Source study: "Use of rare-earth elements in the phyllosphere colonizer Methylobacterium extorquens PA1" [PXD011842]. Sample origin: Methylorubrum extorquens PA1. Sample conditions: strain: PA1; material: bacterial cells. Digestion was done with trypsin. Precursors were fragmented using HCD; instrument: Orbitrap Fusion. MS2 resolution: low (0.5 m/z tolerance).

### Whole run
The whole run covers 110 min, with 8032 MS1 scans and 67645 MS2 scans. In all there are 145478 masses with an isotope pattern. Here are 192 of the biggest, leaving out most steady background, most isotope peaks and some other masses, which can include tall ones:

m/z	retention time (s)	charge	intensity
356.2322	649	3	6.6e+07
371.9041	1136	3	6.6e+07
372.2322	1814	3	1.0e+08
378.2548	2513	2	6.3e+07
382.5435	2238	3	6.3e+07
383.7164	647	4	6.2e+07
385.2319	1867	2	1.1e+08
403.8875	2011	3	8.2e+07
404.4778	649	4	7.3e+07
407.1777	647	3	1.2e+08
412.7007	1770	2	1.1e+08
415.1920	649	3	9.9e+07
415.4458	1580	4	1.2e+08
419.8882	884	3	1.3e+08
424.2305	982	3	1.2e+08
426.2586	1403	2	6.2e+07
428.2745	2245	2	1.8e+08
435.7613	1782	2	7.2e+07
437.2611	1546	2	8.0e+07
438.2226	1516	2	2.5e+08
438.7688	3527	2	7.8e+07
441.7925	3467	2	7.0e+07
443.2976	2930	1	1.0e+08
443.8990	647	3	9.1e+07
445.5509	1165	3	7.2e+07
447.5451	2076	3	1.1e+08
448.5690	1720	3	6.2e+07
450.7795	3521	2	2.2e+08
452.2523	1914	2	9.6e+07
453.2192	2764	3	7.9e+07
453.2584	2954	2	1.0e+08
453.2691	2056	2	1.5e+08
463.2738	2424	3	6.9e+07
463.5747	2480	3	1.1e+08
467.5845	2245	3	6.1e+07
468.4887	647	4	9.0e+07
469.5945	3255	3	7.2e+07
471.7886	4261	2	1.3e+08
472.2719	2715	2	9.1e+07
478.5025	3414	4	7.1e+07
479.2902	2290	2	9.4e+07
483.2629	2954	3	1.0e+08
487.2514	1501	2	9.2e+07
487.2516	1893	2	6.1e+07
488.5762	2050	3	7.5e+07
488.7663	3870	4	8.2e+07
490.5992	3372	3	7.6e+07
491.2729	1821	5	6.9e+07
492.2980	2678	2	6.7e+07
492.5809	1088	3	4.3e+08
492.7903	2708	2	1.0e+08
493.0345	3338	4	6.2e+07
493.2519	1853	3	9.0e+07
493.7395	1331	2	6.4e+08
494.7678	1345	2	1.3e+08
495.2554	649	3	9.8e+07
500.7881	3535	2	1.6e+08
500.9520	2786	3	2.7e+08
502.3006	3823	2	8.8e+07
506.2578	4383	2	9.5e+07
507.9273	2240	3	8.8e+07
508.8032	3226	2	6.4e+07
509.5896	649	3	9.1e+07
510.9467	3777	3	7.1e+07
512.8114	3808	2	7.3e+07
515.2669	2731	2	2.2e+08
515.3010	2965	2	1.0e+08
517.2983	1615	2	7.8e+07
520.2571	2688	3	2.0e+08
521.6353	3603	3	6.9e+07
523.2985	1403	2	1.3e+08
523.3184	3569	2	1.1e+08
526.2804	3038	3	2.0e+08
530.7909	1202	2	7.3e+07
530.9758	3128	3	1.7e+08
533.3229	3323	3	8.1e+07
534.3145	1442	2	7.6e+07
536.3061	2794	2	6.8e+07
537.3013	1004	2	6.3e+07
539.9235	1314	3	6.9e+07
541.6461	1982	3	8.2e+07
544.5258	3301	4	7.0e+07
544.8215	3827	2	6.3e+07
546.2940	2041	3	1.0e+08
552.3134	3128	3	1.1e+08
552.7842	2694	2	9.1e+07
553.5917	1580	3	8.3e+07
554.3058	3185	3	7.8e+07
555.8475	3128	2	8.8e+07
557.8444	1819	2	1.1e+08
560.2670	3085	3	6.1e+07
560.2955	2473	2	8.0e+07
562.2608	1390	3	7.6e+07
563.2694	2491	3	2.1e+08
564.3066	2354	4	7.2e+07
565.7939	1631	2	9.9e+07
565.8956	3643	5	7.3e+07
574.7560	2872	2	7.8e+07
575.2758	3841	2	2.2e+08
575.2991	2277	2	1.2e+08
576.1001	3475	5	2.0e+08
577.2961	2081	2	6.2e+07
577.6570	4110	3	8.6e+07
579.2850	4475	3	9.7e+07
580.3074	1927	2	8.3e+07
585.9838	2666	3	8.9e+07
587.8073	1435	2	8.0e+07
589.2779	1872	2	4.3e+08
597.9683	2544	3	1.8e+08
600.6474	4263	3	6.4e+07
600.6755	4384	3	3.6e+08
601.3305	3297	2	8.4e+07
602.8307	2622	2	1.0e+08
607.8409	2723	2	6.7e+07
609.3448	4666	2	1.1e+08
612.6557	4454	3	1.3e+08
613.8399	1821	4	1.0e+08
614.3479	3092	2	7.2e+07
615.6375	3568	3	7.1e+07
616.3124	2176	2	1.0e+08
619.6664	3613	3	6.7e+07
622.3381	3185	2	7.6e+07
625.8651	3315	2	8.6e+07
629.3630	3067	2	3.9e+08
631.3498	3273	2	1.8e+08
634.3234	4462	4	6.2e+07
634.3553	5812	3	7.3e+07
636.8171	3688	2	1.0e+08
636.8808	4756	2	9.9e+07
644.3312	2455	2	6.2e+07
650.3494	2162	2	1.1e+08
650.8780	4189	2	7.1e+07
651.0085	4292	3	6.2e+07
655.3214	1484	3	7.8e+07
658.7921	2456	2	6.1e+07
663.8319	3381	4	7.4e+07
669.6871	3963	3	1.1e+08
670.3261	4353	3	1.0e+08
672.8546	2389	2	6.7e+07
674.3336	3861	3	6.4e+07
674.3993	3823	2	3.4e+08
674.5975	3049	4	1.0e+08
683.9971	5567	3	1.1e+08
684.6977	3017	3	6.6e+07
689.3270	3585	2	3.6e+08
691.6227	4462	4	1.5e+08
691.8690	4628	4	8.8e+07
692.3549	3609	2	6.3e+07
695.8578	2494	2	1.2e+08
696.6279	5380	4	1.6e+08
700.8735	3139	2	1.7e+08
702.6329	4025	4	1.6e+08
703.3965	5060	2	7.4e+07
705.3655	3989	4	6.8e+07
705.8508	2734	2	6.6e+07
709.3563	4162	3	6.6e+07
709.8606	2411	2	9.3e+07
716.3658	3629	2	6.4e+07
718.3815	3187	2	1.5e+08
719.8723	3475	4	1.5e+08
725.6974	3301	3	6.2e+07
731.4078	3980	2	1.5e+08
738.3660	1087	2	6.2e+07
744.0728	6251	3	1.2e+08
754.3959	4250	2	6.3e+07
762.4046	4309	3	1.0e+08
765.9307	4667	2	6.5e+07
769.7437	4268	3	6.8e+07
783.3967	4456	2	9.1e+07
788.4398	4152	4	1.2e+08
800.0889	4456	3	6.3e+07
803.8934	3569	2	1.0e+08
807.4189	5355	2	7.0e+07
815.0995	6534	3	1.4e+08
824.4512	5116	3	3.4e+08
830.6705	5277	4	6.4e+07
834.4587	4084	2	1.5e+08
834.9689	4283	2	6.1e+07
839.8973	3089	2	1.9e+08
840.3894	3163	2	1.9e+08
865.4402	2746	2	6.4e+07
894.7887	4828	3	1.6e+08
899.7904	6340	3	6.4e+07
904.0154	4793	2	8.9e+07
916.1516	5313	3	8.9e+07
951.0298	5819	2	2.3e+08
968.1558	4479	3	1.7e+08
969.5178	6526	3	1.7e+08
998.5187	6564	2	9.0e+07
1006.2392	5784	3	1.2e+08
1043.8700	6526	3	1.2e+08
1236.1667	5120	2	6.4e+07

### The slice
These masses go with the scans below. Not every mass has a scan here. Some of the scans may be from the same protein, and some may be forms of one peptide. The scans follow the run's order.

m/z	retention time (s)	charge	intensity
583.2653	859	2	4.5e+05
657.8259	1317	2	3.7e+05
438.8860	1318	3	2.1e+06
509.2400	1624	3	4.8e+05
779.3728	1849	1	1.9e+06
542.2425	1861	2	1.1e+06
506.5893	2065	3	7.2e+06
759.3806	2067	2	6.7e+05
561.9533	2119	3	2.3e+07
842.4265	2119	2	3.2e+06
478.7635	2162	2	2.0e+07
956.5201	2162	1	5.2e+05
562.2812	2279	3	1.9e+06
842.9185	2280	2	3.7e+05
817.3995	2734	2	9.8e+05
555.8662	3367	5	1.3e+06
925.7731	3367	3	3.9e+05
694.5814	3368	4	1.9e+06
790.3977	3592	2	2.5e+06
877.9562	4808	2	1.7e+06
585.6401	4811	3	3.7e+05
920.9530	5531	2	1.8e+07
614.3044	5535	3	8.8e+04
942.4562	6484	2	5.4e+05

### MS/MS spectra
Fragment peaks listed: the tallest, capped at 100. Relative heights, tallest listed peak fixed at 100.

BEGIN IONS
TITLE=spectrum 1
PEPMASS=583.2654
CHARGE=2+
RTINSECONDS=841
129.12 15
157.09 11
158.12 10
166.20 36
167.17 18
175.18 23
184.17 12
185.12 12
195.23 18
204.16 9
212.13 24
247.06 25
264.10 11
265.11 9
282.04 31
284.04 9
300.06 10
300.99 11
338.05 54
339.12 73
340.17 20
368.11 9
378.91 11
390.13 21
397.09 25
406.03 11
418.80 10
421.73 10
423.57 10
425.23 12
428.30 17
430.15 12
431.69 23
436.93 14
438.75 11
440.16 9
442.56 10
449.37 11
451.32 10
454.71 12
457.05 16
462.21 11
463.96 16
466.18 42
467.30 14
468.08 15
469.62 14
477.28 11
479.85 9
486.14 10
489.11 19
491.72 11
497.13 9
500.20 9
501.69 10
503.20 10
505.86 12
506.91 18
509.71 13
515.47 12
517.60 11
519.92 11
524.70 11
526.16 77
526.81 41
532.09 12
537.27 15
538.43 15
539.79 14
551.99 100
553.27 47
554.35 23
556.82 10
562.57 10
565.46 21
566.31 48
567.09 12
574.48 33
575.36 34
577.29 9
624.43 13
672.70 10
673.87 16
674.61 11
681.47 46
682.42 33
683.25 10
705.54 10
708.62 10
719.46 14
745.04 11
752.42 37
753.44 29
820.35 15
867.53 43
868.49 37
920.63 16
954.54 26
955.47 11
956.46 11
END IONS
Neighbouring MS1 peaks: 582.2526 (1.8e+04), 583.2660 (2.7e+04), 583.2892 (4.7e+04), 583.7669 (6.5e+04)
Assigned peaks: 175.18 -> y1 +R, 390.13 -> y3 +NT, 553.27 -> y4 +Y, 624.43 -> y5 +A, 681.47 -> y6 +G, 752.42 -> y7 +A, 867.53 -> y8 +D, 954.54 -> y9 +S, 526.16 -> y10 2+ +P, 212.13 -> b2 +NP, 195.23 -> b2-NH3, 184.17 -> a2, 574.48 -> prec-H2O 2+, 554.35 -> y4 M+1, 955.47 -> y9 M+1
Best hit: NPSDAGAYNTR
Conf.: firm
Lower-ranked matches: none close
Source protein: Tetratricopeptide repeat protein (KEC54_11290, A0AAX3WKN8, Methylorubrum extorquens)

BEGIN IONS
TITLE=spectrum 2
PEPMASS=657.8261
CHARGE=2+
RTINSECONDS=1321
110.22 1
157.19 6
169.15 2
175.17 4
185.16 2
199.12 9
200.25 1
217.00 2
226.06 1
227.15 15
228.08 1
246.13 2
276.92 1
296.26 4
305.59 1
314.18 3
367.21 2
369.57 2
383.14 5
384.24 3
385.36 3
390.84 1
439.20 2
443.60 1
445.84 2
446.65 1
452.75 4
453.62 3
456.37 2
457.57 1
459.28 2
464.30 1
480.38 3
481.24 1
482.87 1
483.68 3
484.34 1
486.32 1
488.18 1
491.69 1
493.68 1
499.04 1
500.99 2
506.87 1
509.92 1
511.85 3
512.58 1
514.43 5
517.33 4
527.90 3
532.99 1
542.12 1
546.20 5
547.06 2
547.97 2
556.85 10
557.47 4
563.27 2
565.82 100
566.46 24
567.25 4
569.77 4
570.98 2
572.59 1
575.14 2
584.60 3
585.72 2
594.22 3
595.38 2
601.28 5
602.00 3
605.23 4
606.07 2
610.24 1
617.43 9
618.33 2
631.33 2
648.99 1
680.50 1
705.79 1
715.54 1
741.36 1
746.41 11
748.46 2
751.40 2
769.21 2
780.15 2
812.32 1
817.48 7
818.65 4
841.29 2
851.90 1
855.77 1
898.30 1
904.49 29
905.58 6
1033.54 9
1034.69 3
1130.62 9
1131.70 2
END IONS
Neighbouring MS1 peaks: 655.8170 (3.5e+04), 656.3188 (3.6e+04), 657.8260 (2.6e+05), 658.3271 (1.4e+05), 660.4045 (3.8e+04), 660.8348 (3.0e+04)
Assigned peaks: 175.17 -> y1 +R, 546.20 -> y4 +YHA, 617.43 -> y5 +A, 746.41 -> y6 +E, 817.48 -> y7 +A, 904.49 -> y8 +S, 452.75 -> y8 2+, 1033.54 -> y9 +E, 517.33 -> y9 2+, 1130.62 -> y10 +P, 565.82 -> y10 2+, 601.28 -> y11 2+ +A, 556.85 -> y10-H2O 2+, 480.38 -> b5-H2O, 547.06 -> y4 M+1, 618.33 -> y5 M+1, 818.65 -> y7 M+1, 905.58 -> y8 M+1, 1034.69 -> y9 M+1, 1131.70 -> y10 M+1
Best hit: LAPESAEAYHAR
Conf.: firm
Lower-ranked matches: none close
Source protein: Tetratricopeptide repeat protein (KEC54_11290, A0AAX3WKN8, Methylorubrum extorquens)

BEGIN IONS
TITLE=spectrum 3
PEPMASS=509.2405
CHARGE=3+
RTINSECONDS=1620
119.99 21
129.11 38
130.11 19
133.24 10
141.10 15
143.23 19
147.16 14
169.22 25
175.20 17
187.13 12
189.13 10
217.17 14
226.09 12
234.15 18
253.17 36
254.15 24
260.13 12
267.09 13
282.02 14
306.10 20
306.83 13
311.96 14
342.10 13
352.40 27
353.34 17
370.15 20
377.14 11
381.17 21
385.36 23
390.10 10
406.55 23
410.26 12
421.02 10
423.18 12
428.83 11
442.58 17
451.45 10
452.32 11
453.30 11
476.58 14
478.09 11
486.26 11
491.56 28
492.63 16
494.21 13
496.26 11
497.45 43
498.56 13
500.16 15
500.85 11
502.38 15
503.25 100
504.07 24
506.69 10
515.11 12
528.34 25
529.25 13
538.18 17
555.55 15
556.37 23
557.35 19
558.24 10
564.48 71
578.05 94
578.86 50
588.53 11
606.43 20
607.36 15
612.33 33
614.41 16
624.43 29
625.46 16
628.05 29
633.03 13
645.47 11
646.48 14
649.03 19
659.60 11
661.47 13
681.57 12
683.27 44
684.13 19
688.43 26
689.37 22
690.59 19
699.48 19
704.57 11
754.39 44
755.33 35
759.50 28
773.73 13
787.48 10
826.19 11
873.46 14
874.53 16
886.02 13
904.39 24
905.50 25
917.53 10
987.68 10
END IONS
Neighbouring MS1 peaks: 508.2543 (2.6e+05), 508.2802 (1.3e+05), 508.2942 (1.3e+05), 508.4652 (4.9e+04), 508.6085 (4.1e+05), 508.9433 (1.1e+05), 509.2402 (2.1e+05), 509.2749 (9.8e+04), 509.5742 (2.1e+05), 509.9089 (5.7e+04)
Assigned peaks: 147.16 -> y1 +K, 234.15 -> y2 +S, 381.17 -> y3 +F, 496.26 -> y4 +D, 624.43 -> y5 +Q, 649.03 -> y12 2+, 699.48 -> y13 2+ +T, 129.11 -> y1-H2O, 564.48 -> b11-H2O 2+, 506.69 -> y9 2+ or b10-H2O 2+, 503.25 -> prec-H2O 3+, 119.99 -> immonium F, 625.46 -> y5 M+1
Best hit: QTGRADAAMQDFSK
Conf.: firm
Lower-ranked matches: none close
Source protein: Tetratricopeptide repeat protein (KEC54_11290, A0AAX3WKN8, Methylorubrum extorquens)

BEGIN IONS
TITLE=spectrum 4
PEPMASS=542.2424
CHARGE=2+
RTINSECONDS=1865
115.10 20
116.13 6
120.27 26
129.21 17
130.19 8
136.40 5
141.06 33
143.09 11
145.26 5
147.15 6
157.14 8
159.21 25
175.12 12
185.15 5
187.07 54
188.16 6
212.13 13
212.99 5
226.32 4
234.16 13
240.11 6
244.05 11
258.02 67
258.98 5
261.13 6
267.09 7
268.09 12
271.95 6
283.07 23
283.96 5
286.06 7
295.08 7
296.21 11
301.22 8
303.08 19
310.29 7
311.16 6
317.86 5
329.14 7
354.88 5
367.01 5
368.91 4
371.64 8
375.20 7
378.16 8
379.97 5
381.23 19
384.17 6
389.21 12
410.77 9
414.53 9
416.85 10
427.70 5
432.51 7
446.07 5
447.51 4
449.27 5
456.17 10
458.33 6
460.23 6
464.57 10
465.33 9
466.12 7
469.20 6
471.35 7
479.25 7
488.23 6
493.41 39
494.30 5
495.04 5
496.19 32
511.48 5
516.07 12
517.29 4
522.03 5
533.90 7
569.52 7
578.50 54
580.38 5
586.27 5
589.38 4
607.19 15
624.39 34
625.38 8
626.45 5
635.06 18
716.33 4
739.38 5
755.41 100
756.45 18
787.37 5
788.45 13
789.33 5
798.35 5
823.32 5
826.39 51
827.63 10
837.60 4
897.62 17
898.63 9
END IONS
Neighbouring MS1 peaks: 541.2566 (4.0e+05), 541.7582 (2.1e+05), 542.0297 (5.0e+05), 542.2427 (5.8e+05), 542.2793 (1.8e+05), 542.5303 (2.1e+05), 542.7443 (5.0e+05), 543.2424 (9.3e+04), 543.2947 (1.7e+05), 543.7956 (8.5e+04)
Against scan 3, this peptide measures about 442.23 Da lighter. Recurring here: scan 3's y1, y2, y3, y4 and y5.
Assigned peaks: 147.15 -> y1 +K, 234.16 -> y2 +S, 381.23 -> y3 +F, 496.19 -> y4 +D, 624.39 -> y5 +Q, 755.41 -> y6 +M, 378.16 -> y6 2+, 826.39 -> y7 +A, 897.62 -> y8 +A, 187.07 -> b2 +AD, 258.02 -> b3 +A, 329.14 -> b4 +A, 460.23 -> b5 +M, 129.21 -> y1-H2O, 479.25 -> y4-NH3, 240.11 -> b3-H2O, 159.21 -> a2, 301.22 -> a4, 120.27 -> immonium F, 625.38 -> y5 M+1, 756.45 -> y6 M+1, 898.63 -> y8 M+1
Best hit: ADAAMQDFSK
Conf.: firm
Lower-ranked matches: none close
Source protein: Tetratricopeptide repeat protein (KEC54_11290, A0AAX3WKN8, Methylorubrum extorquens)

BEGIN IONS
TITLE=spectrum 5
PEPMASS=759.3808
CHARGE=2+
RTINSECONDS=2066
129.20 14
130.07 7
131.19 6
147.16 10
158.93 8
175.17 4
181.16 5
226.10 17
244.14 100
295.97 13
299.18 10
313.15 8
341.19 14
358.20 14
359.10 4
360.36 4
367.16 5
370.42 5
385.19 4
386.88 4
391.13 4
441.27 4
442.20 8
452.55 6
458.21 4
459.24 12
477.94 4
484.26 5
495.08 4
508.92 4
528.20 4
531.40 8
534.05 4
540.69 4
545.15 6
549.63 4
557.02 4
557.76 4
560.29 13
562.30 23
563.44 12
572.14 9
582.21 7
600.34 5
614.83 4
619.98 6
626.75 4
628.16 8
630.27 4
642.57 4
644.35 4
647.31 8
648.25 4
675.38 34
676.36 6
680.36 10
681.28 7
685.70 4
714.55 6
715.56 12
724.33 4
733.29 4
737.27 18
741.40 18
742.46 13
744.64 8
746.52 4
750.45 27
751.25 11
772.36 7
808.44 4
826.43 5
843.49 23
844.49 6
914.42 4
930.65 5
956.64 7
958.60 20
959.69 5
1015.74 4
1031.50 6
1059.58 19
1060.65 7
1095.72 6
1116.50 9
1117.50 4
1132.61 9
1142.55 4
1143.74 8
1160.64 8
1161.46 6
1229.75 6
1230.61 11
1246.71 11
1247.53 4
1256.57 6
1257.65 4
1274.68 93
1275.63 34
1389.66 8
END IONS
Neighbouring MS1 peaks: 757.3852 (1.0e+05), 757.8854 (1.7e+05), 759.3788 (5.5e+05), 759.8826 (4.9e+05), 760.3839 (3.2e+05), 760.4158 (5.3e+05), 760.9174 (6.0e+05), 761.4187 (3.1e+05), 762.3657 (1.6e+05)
Assigned peaks: 147.16 -> y1 +K, 244.14 -> y2 +P, 358.20 -> y3 +N, 459.24 -> y4 +T, 560.29 -> y5 +T, 746.52 -> y6 +W, 843.49 -> y7 +P, 956.64 -> y8 +I, 680.36 -> y11 2+ +SC[Carbamidomethyl]R, 562.30 -> b5, 675.38 -> b6 +I, 772.36 -> b7 +P, 958.60 -> b8 +W, 1059.58 -> b9 +T, 1160.64 -> b10 +T, 1274.68 -> b11 +N, 129.20 -> y1-H2O, 341.19 -> y3-NH3, 441.27 -> y4-H2O, 442.20 -> y4-NH3, 826.43 -> y7-NH3, 1095.72 -> y9-NH3, 1142.55 -> b10-H2O, 1256.57 -> b11-H2O, 1132.61 -> a10, 750.45 -> prec-H2O 2+, 359.10 -> y3 M+1, 676.36 -> b6 M+1, 844.49 -> y7 M+1, 959.69 -> b8 M+1, 1060.65 -> b9 M+1, 1161.46 -> b10 M+1, 1275.63 -> b11 M+1
Best hit: SASC[Carbamidomethyl]RIPWTTNPK
Conf.: firm
Lower-ranked matches: none close
Source protein: Glutamine synthetase (glnA, A0A1S1P5A7, Methylorubrum extorquens)

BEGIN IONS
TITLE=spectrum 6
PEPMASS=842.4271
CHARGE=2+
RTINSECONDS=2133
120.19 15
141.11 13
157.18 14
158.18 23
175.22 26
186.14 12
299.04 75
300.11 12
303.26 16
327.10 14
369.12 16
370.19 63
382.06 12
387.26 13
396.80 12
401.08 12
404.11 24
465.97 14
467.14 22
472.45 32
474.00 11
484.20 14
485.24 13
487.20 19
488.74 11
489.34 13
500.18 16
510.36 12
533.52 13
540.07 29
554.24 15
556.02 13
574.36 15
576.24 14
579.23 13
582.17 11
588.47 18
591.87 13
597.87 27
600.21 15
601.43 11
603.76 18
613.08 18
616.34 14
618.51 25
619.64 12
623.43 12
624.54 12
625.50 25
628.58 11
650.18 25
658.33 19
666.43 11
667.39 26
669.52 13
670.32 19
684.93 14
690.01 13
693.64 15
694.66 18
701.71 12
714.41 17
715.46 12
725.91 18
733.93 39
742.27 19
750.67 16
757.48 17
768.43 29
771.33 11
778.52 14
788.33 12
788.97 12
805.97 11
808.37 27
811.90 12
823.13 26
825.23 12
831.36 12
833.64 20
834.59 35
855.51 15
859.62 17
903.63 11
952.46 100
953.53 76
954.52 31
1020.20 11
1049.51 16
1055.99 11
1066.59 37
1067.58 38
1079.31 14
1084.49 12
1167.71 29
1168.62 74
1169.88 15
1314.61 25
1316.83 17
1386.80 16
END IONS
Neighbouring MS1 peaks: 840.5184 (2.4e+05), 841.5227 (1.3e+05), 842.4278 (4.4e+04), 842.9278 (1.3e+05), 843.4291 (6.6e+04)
Assigned peaks: 175.22 -> y1 +R, 303.26 -> y2 +K, 667.39 -> y5 +NSY, 768.43 -> y6 +T, 855.51 -> y7 +S, 952.46 -> y8 +P, 1066.59 -> y9 +N, 1167.71 -> y10 +T, 1314.61 -> y11 +F, 299.04 -> b3 +ALN, 370.19 -> b4 +A, 618.51 -> b6 +FT, 500.18 -> b5-NH3, 600.21 -> b6-H2O, 714.41 -> b7-H2O, 489.34 -> a5, 157.18 -> a2 or y1-H2O, 833.64 -> prec-H2O 2+, 120.19 -> immonium F, 619.64 -> b6 M+1, 953.53 -> y8 M+1
Best hit: ALNAFTNPSTNSYKR
Conf.: firm
Lower-ranked matches: none close
Source protein: Glutamine synthetase (glnA, A0A1S1P5A7, Methylorubrum extorquens)

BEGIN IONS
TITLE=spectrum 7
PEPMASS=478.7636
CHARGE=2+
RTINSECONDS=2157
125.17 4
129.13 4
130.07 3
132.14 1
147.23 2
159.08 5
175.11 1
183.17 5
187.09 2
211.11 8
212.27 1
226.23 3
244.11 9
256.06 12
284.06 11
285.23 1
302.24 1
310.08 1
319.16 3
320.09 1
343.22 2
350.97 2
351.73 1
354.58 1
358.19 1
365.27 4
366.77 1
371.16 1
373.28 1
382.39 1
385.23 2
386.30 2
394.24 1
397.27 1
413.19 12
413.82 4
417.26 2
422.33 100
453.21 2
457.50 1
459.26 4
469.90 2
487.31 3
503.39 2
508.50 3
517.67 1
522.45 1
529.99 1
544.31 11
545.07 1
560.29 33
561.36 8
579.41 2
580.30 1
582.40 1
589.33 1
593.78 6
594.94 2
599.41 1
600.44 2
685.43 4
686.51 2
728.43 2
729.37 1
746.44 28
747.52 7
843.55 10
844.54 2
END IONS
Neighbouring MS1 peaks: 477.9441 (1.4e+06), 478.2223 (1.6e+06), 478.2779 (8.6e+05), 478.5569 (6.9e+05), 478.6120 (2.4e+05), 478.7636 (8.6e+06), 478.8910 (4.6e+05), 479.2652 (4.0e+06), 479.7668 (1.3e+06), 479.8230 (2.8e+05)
Against scan 5, this peptide measures about 561.23 Da lighter. Shared peaks include scan 5's y2, y4, y5, y6 and y7. Shifted by that mass: that scan's b7 to 211.11 (b2 here).
Assigned peaks: 244.11 -> y2 +PK, 459.26 -> y4 +TN, 560.29 -> y5 +T, 746.44 -> y6 +W, 843.55 -> y7 +P, 422.33 -> y7 2+, 211.11 -> b2 +IP, 129.13 -> y1-H2O, 226.23 -> y2-H2O, 728.43 -> y6-H2O, 413.19 -> y7-H2O 2+, 183.17 -> a2, 685.43 -> a6, 159.08 -> immonium W, 561.36 -> y5 M+1, 747.52 -> y6 M+1, 844.54 -> y7 M+1
Best hit: IPWTTNPK
Conf.: firm
Lower-ranked matches: none close
Source protein: Glutamine synthetase (glnA, A0A1S1P5A7, Methylorubrum extorquens)

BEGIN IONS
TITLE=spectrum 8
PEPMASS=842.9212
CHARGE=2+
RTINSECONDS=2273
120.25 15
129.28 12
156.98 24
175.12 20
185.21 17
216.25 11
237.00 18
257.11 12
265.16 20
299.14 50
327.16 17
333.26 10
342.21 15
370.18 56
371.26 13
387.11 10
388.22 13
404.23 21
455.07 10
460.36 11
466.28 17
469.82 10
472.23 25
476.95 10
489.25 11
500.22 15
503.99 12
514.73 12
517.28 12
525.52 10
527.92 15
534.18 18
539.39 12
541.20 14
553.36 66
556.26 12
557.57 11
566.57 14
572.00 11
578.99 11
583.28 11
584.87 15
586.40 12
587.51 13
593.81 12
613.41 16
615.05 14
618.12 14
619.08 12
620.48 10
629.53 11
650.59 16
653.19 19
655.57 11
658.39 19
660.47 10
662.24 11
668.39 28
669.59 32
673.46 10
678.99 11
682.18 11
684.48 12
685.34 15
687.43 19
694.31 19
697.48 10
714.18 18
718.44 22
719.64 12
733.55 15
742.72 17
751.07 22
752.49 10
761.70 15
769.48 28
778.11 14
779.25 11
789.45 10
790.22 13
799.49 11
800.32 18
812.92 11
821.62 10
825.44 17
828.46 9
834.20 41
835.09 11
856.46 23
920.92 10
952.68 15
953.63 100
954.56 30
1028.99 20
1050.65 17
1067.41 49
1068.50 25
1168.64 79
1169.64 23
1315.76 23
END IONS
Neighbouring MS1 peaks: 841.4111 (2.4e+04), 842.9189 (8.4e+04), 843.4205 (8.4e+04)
Against scan 6, the neutral mass is about 0.99 Da heavier. Shared peaks include that scan's b3, b4 and y1.
Assigned peaks: 175.12 -> y1 +R, 466.28 -> y3 +YK, 553.36 -> y4 +S, 668.39 -> y5 +N[Deamidated], 769.48 -> y6 +T, 856.46 -> y7 +S, 953.63 -> y8 +P, 1067.41 -> y9 +N, 1168.64 -> y10 +T, 584.87 -> y10 2+, 1315.76 -> y11 +F, 658.39 -> y11 2+, 751.07 -> y13 2+ +NA, 185.21 -> b2 +AL, 299.14 -> b3 +N, 370.18 -> b4 +A, 517.28 -> b5 +F, 500.22 -> b5-NH3, 342.21 -> a4, 489.25 -> a5, 834.20 -> prec-H2O 2+, 120.25 -> immonium F, 371.26 -> b4 M+1, 954.56 -> y8 M+1, 1068.50 -> y9 M+1, 1169.64 -> y10 M+1
Best hit: ALNAFTNPSTN[Deamidated]SYKR
Conf.: firm
Lower-ranked matches: none close
Source protein: Glutamine synthetase (glnA, A0A1S1P5A7, Methylorubrum extorquens)

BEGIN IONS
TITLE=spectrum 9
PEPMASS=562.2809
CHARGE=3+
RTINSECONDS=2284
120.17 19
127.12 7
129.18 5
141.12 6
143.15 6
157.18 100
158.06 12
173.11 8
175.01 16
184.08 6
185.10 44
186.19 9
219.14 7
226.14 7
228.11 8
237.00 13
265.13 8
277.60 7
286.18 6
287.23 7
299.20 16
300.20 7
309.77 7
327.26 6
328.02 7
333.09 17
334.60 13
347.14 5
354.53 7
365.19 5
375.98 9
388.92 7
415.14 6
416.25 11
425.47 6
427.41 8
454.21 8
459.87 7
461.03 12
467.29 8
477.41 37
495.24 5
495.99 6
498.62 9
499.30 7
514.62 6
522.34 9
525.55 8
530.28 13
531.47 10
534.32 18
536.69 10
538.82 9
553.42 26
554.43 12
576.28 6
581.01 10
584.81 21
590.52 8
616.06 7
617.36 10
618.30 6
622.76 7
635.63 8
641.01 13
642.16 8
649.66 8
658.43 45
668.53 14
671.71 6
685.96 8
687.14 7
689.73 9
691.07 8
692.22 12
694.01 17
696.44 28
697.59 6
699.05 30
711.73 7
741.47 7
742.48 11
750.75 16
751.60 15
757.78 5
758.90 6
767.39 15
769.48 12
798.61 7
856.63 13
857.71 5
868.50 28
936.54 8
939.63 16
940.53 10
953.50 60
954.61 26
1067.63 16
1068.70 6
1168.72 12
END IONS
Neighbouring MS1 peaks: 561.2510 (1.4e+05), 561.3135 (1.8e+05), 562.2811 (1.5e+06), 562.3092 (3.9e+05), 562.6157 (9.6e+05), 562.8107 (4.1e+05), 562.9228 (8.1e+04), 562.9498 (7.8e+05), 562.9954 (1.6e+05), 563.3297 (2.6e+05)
The same neutral mass as scan 8, at another charge and at about the same time. Recurring here: scan 8's y6, y7, y8, y9, y10, y10 2+, y11 2+ and y13 2+.
Assigned peaks: 175.01 -> y1 +R, 553.42 -> y4 +SYK, 668.53 -> y5 +N[Deamidated], 769.48 -> y6 +T, 856.63 -> y7 +S, 953.50 -> y8 +P, 477.41 -> y8 2+, 1067.63 -> y9 +N, 534.32 -> y9 2+, 1168.72 -> y10 +T, 584.81 -> y10 2+, 658.43 -> y11 2+ +F, 694.01 -> y12 2+ +A, 750.75 -> y13 2+ +N, 538.82 -> y14 3+ +L, 185.10 -> b2 +AL, 299.20 -> b3 +N, 692.22 -> b13 2+, 499.30 -> b5-H2O, 157.18 -> a2 or y1-H2O, 120.17 -> immonium F, 554.43 -> y4 M+1, 857.71 -> y7 M+1, 954.61 -> y8 M+1, 1068.70 -> y9 M+1
Best hit: ALNAFTNPSTN[Deamidated]SYKR
Conf.: fair
Lower-ranked matches: none close
Source protein: Glutamine synthetase (glnA, A0A1S1P5A7, Methylorubrum extorquens), if the peptide is right

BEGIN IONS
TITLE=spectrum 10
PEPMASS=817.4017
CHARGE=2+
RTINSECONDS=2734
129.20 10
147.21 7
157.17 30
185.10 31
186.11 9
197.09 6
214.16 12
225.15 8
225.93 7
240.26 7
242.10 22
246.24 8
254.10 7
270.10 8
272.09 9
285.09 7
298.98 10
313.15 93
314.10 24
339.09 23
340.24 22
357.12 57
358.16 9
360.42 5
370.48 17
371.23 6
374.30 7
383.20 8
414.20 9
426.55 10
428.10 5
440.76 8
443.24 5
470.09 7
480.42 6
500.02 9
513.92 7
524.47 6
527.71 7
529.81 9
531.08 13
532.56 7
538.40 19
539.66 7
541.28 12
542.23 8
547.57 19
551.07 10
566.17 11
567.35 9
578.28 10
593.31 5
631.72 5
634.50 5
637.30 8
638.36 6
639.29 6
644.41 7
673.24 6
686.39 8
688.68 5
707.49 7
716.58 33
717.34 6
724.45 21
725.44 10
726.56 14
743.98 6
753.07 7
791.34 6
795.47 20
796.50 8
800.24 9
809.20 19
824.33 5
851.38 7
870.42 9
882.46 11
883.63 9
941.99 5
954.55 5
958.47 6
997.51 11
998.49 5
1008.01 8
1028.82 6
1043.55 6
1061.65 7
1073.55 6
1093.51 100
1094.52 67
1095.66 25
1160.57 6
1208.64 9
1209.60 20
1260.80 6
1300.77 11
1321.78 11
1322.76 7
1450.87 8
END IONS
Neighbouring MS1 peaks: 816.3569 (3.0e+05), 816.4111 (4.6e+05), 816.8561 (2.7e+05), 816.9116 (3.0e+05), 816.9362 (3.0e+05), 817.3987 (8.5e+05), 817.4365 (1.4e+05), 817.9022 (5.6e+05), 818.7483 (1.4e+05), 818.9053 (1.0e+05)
Assigned peaks: 566.17 -> y4, 637.30 -> y5 +A, 795.47 -> y7 +AS, 882.46 -> y8 +S, 1093.51 -> y10 +PN, 547.57 -> y10 2+, 1208.64 -> y11 +D, 1321.78 -> y12 +L, 185.10 -> b2 +AI, 313.15 -> b3 +Q, 541.28 -> b5 +LD, 638.36 -> b6 +P, 997.51 -> b10, 272.09 -> y2-NH3, 538.40 -> y10-H2O 2+, 716.58 -> y13-H2O 2+, 157.17 -> a2 or y1-H2O, 724.45 -> y6 or a7, 796.50 -> y7 M+1, 998.49 -> b10 M+1, 1094.52 -> y10 M+1, 1322.76 -> y12 M+1
Best hit: AIQLDPNSASAYNNR
Conf.: firm
Lower-ranked matches: none close
Source protein: Tetratricopeptide repeat protein (KEC54_11290, A0AAX3WKN8, Methylorubrum extorquens)

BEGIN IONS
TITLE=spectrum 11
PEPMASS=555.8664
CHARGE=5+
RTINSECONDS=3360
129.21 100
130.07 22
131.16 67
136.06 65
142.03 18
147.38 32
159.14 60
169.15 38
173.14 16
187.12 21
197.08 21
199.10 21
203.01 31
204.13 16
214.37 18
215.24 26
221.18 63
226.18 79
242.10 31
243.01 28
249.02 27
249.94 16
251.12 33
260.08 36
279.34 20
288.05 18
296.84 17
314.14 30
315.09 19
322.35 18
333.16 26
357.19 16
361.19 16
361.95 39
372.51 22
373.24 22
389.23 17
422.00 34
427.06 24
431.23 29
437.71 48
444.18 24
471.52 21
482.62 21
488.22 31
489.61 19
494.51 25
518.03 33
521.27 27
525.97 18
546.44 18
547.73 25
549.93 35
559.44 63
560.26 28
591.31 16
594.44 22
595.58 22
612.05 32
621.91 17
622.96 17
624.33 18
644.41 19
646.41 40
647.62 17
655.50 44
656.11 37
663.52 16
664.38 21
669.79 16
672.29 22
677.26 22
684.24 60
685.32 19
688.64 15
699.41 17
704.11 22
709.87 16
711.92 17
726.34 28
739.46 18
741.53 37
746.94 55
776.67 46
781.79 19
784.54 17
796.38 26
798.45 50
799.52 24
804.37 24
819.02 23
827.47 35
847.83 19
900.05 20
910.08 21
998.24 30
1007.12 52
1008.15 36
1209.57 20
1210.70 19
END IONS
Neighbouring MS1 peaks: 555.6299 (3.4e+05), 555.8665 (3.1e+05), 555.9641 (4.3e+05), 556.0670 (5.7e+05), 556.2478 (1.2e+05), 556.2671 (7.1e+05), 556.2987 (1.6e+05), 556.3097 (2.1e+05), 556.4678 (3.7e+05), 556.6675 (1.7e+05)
Assigned peaks: 333.16 -> y2 +WK, 798.45 -> y6, 518.03 -> y8 2+ +HV, 612.05 -> y10 2+ +GM, 655.50 -> y11 2+ +S, 684.24 -> y12 2+ +G, 741.53 -> y13 2+ +N[Deamidated], 827.47 -> y15 2+ +GD, 1007.12 -> y18 2+ +PVY, 746.94 -> y20 3+ +PK, 260.08 -> b3 +SAT, 129.21 -> y1-H2O, 644.41 -> y5-NH3, 242.10 -> b3-H2O, 389.23 -> b4-H2O, 131.16 -> a2, 136.06 -> immonium Y, 799.52 -> y6 M+1
Best hit: SATFMPKPVYGDN[Deamidated]GSGMHVHQSIWK
Conf.: good
Lower-ranked matches: SATFMPKPVYGDNGSGMHVHQ[Deamidated]SIWK, speculative
The peaks do not settle the modification site.
Source protein: Glutamine synthetase (glnA, A0A1S1P5A7, Methylorubrum extorquens)

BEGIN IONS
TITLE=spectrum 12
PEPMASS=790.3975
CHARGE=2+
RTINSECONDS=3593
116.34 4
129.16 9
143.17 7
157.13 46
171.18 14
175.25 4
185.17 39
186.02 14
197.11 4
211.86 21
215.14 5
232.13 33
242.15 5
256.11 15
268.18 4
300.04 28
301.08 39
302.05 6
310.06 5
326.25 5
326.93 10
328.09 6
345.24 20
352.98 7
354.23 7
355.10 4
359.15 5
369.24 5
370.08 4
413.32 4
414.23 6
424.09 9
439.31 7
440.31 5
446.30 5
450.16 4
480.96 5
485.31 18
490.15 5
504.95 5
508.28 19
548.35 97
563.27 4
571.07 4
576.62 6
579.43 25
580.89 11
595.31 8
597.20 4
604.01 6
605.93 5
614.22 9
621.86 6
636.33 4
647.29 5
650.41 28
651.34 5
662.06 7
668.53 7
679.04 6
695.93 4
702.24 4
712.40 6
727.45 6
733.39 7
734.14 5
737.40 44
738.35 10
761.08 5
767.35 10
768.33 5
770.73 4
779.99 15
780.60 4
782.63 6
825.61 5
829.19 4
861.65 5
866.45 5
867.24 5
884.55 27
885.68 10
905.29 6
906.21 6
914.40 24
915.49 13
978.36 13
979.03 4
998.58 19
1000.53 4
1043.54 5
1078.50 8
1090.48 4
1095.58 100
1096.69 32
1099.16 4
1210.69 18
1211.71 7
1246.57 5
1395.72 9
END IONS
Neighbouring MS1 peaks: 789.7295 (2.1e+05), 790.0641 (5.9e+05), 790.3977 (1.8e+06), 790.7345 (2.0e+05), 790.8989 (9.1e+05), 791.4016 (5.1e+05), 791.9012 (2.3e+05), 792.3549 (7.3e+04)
Assigned peaks: 175.25 -> y1 +R, 232.13 -> y2 +G, 345.24 -> y3 +I, 508.28 -> y4 +Y, 579.43 -> y5 +A, 650.41 -> y6 +A, 737.40 -> y7 +S, 369.24 -> y7 2+, 884.55 -> y8 +F, 998.58 -> y9 +N, 1095.58 -> y10 +P, 548.35 -> y10 2+, 1210.69 -> y11 +D, 605.93 -> y11 2+, 1395.72 -> y13 +AN, 185.17 -> b2 +AI, 256.11 -> b3 +A, 485.31 -> b5 +ND, 215.14 -> y2-NH3, 866.45 -> y8-H2O, 1078.50 -> y10-NH3, 157.13 -> a2, 651.34 -> y6 M+1, 738.35 -> y7 M+1, 885.68 -> y8 M+1, 1096.69 -> y10 M+1, 1211.71 -> y11 M+1
Best hit: AIANDPNFSAAYIGR
Conf.: firm
Lower-ranked matches: none close
Source protein: Tetratricopeptide repeat protein (KEC54_11290, A0AAX3WKN8, Methylorubrum extorquens)

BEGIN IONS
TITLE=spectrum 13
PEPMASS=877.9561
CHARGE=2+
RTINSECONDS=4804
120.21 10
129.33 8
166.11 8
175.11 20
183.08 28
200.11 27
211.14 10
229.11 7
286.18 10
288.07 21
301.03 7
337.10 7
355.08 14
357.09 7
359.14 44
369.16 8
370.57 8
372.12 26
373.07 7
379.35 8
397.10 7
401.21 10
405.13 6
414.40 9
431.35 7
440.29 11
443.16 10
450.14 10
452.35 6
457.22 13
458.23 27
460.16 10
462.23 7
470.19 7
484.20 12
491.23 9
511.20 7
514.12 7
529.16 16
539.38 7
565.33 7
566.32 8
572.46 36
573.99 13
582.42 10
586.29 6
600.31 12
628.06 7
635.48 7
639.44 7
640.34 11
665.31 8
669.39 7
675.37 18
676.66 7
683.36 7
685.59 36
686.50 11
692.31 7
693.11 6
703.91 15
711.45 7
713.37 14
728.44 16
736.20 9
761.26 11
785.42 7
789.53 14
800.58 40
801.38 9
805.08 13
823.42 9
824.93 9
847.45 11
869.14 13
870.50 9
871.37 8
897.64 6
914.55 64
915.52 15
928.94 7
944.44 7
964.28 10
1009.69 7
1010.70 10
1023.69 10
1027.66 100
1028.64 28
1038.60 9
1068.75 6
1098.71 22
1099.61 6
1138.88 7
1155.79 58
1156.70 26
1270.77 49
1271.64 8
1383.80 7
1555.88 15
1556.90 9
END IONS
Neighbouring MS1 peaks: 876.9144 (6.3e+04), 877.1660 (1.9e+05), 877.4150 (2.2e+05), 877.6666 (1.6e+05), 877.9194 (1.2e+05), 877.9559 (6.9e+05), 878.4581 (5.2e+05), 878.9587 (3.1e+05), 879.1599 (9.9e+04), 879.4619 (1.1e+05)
Assigned peaks: 175.11 -> y1 +R, 288.07 -> y2 +I, 359.14 -> y3 +A, 458.23 -> y4 +V, 572.46 -> y5 +N, 685.59 -> y6 +L, 800.58 -> y7 +D, 914.55 -> y8 +N, 1027.66 -> y9 +L, 1098.71 -> y10 +A, 1155.79 -> y11 +G, 1270.77 -> y12 +D, 1383.80 -> y13 +L, 1555.88 -> y15 +GD, 200.11 -> b2 +AQ, 372.12 -> b4 +GD, 600.31 -> b6 +LD, 728.44 -> b8 +GA, 440.29 -> y4-H2O, 897.64 -> y8-NH3, 1009.69 -> y9-H2O, 1010.70 -> y9-NH3, 183.08 -> b2-NH3, 355.08 -> b4-NH3, 582.42 -> b6-H2O, 639.44 -> b7-H2O, 640.34 -> b7-NH3, 711.45 -> b8-NH3, 823.42 -> b9-H2O, 229.11 -> a3, 457.22 -> a5, 869.14 -> prec-H2O 2+, 373.07 -> b4 M+1, 686.50 -> y6 M+1, 801.38 -> y7 M+1, 915.52 -> y8 M+1, 1028.64 -> y9 M+1, 1099.61 -> y10 M+1, 1156.70 -> y11 M+1, 1271.64 -> y12 M+1, 1556.90 -> y15 M+1
Best hit: AQGDLDGALNDLNVAIR
Conf.: firm
Lower-ranked matches: none close
Source protein: Tetratricopeptide repeat protein (KEC54_11290, A0AAX3WKN8, Methylorubrum extorquens)

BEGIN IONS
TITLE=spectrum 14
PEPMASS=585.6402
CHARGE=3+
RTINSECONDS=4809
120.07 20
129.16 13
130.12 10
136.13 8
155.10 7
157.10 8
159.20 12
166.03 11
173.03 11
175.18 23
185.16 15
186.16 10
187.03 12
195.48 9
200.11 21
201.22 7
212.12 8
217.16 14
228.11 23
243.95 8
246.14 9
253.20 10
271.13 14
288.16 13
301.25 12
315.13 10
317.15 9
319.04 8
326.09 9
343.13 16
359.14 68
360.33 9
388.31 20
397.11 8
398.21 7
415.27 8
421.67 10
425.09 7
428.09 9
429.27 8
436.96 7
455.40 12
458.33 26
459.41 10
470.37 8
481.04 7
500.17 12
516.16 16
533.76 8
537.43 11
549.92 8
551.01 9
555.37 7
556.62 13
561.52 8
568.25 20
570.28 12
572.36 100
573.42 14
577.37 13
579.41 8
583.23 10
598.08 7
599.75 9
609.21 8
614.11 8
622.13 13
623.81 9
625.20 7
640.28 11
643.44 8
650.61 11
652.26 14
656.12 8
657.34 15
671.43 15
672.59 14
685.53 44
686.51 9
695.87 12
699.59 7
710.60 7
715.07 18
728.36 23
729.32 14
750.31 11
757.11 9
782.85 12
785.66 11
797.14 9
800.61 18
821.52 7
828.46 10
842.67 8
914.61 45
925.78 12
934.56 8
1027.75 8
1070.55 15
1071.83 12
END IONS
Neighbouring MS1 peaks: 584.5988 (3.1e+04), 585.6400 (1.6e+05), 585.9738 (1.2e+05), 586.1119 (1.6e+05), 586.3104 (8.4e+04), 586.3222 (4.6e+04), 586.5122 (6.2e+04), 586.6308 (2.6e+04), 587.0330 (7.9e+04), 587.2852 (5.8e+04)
Same neutral mass as scan 13, in a different charge state and at about the same time. Recurring here: scan 13's y2, y3, y4, y5, y6, y7, y8 and y9.
Assigned peaks: 175.18 -> y1 +R, 288.16 -> y2 +I, 359.14 -> y3 +A, 458.33 -> y4 +V, 572.36 -> y5 +N, 685.53 -> y6 +L, 800.61 -> y7 +D, 914.61 -> y8 +N, 1027.75 -> y9 +L, 549.92 -> y10 2+ +A, 842.67 -> y16 2+, 200.11 -> b2 +AQ, 657.34 -> b7, 728.36 -> b8 +A, 1070.55 -> b11 +LND, 555.37 -> y5-NH3, 640.28 -> b7-NH3 or b13-H2O 2+, 360.33 -> y3 M+1, 459.41 -> y4 M+1, 573.42 -> y5 M+1, 686.51 -> y6 M+1, 729.32 -> b8 M+1
Best hit: AQGDLDGALNDLNVAIR
Conf.: firm
Lower-ranked matches: none close
Source protein: Tetratricopeptide repeat protein (KEC54_11290, A0AAX3WKN8, Methylorubrum extorquens)

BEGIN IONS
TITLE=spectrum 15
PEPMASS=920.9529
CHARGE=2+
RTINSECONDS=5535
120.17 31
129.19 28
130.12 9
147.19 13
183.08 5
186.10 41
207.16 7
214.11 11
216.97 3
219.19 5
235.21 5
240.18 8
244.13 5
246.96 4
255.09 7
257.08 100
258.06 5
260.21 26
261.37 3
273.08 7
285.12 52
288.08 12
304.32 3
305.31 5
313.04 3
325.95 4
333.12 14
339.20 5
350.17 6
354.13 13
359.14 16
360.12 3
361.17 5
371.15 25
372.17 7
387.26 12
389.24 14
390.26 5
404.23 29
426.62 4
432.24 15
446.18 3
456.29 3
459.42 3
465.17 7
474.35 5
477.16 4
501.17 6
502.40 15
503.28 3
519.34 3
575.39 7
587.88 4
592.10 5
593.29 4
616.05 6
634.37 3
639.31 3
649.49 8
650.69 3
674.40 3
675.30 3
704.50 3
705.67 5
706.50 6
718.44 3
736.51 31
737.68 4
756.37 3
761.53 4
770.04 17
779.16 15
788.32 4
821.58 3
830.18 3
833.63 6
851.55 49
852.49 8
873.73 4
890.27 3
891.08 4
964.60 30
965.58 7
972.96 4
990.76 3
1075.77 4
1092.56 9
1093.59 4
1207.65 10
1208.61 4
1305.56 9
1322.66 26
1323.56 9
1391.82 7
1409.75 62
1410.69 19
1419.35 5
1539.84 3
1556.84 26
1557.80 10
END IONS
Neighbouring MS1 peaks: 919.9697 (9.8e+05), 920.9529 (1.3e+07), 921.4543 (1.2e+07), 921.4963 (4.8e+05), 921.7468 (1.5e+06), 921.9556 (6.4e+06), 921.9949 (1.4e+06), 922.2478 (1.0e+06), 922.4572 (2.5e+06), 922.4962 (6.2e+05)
Assigned peaks: 147.19 -> y1 +K, 260.21 -> y2 +L, 389.24 -> y3 +E, 502.40 -> y4 +I, 649.49 -> y5 +F, 736.51 -> y6 +S, 851.55 -> y7 +D, 964.60 -> y8 +I, 1092.56 -> y9 +Q, 1207.65 -> y10 +D, 1409.75 -> y12 +SD, 1556.84 -> y13 +F, 779.16 -> y13 2+, 186.10 -> b3 +AGG, 285.12 -> b4 +V, 432.24 -> b5 +F, 519.34 -> b6 +S, 634.37 -> b7 +D, 718.44 -> y6-H2O, 1391.82 -> y12-H2O, 1539.84 -> y13-NH3, 770.04 -> y13-H2O 2+, 404.23 -> a5, 129.19 -> b2 or y1-H2O, 1322.66 -> y11 or b13-NH3, 120.17 -> immonium F, 390.26 -> y3 M+1, 503.28 -> y4 M+1, 650.69 -> y5 M+1, 737.68 -> y6 M+1, 852.49 -> y7 M+1, 965.58 -> y8 M+1, 1093.59 -> y9 M+1, 1208.61 -> y10 M+1, 1410.69 -> y12 M+1, 1557.80 -> y13 M+1
Best hit: AGGVFSDDQIDSFIELK
Conf.: firm
Lower-ranked matches: none close
Source protein: Glutamine synthetase (glnA, A0A1S1P5A7, Methylorubrum extorquens)

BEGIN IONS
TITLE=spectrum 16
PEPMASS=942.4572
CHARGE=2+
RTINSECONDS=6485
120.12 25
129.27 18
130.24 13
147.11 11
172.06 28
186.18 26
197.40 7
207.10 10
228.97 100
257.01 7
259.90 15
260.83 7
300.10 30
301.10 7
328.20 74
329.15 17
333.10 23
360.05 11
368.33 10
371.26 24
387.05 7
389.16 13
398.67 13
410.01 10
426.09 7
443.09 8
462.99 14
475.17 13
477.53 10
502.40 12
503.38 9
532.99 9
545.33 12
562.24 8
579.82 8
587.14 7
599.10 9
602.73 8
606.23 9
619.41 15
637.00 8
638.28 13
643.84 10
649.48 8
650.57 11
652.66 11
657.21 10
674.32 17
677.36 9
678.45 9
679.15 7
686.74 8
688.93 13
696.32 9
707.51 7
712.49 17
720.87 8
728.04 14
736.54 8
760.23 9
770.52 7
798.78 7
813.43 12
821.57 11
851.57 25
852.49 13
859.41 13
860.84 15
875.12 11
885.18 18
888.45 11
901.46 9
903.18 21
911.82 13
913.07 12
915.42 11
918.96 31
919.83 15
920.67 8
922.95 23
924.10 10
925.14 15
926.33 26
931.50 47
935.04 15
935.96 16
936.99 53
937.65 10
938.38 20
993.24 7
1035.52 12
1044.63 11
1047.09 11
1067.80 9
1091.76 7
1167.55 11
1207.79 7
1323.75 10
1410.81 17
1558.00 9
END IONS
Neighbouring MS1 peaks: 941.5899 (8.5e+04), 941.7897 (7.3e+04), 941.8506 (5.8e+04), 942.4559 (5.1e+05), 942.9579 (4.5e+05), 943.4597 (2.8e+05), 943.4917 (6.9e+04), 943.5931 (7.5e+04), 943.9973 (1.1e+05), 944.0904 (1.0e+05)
Compared with scan 15, this peptide measures about 43.01 Da heavier. The peaks in common include scan 15's y1, y3, y4, y5, y6, y7 and y10. Moved by the same mass: that scan's b3 to 228.97, b4 to 328.20, b5 to 475.17, b6 to 562.24, b7 to 677.36.
Assigned peaks: 147.11 -> y1 +K, 389.16 -> y3 +EL, 502.40 -> y4 +I, 649.48 -> y5 +F, 736.54 -> y6 +S, 851.57 -> y7 +D, 1207.79 -> y10 +DQI, 172.06 -> b2 +[Carbamyl]-AG, 228.97 -> b3 +G, 328.20 -> b4 +V, 475.17 -> b5 +F, 562.24 -> b6 +S, 677.36 -> b7 +D, 371.26 -> y3-H2O, 300.10 -> a4, 120.12 -> immonium F, 852.49 -> y7 M+1
Best hit: [Carbamyl]-AGGVFSDDQIDSFIELK
Conf.: good
Lower-ranked matches: none close
Source protein: Glutamine synthetase (glnA, A0A1S1P5A7, Methylorubrum extorquens)

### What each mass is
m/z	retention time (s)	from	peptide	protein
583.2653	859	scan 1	NPSDAGAYNTR	Tetratricopeptide repeat protein (A0AAX3WKN8)
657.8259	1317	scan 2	LAPESAEAYHAR	Tetratricopeptide repeat protein (A0AAX3WKN8)
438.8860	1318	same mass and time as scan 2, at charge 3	LAPESAEAYHAR	Tetratricopeptide repeat protein (A0AAX3WKN8)
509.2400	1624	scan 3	QTGRADAAMQDFSK	Tetratricopeptide repeat protein (A0AAX3WKN8)
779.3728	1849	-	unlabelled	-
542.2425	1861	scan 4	ADAAMQDFSK	Tetratricopeptide repeat protein (A0AAX3WKN8)
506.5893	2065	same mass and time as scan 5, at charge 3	SASC[Carbamidomethyl]RIPWTTNPK	glnA
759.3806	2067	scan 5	SASC[Carbamidomethyl]RIPWTTNPK	glnA
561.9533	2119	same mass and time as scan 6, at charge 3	ALNAFTNPSTNSYKR	glnA
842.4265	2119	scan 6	ALNAFTNPSTNSYKR	glnA
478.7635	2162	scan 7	IPWTTNPK	glnA
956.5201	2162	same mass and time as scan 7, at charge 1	IPWTTNPK	glnA
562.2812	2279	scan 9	ALNAFTNPSTN[Deamidated]SYKR (uncertain)	glnA, if the peptide is right
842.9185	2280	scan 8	ALNAFTNPSTN[Deamidated]SYKR	glnA
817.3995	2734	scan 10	AIQLDPNSASAYNNR	Tetratricopeptide repeat protein (A0AAX3WKN8)
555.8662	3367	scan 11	SATFMPKPVYGDN[Deamidated]GSGMHVHQSIWK (site uncertain)	glnA
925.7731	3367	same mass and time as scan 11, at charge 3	SATFMPKPVYGDN[Deamidated]GSGMHVHQSIWK (site uncertain)	glnA
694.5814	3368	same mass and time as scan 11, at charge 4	SATFMPKPVYGDN[Deamidated]GSGMHVHQSIWK (site uncertain)	glnA
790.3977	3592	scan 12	AIANDPNFSAAYIGR	Tetratricopeptide repeat protein (A0AAX3WKN8)
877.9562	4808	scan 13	AQGDLDGALNDLNVAIR	Tetratricopeptide repeat protein (A0AAX3WKN8)
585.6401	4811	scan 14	AQGDLDGALNDLNVAIR	Tetratricopeptide repeat protein (A0AAX3WKN8)
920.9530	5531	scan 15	AGGVFSDDQIDSFIELK	glnA
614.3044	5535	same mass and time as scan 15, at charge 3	AGGVFSDDQIDSFIELK	glnA
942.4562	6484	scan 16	[Carbamyl]-AGGVFSDDQIDSFIELK	glnA

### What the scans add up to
- Scans 1, 2, 3, 4, 10, 12, 13 and 14: 7 peptides of Tetratricopeptide repeat protein (KEC54_11290, A0AAX3WKN8, Methylorubrum extorquens). These scans cover residues 64-74, 94-108, 114-142 and 148-176 of its 286 residues.
- Scans 5, 6, 7, 8, 11, 15 and 16: 5 peptides of Glutamine synthetase (glnA, A0A1S1P5A7, Methylorubrum extorquens). These scans cover residues 253-277, 308-322, 341-353 and 431-447 of its 469 residues. Scan 9 may belong here too.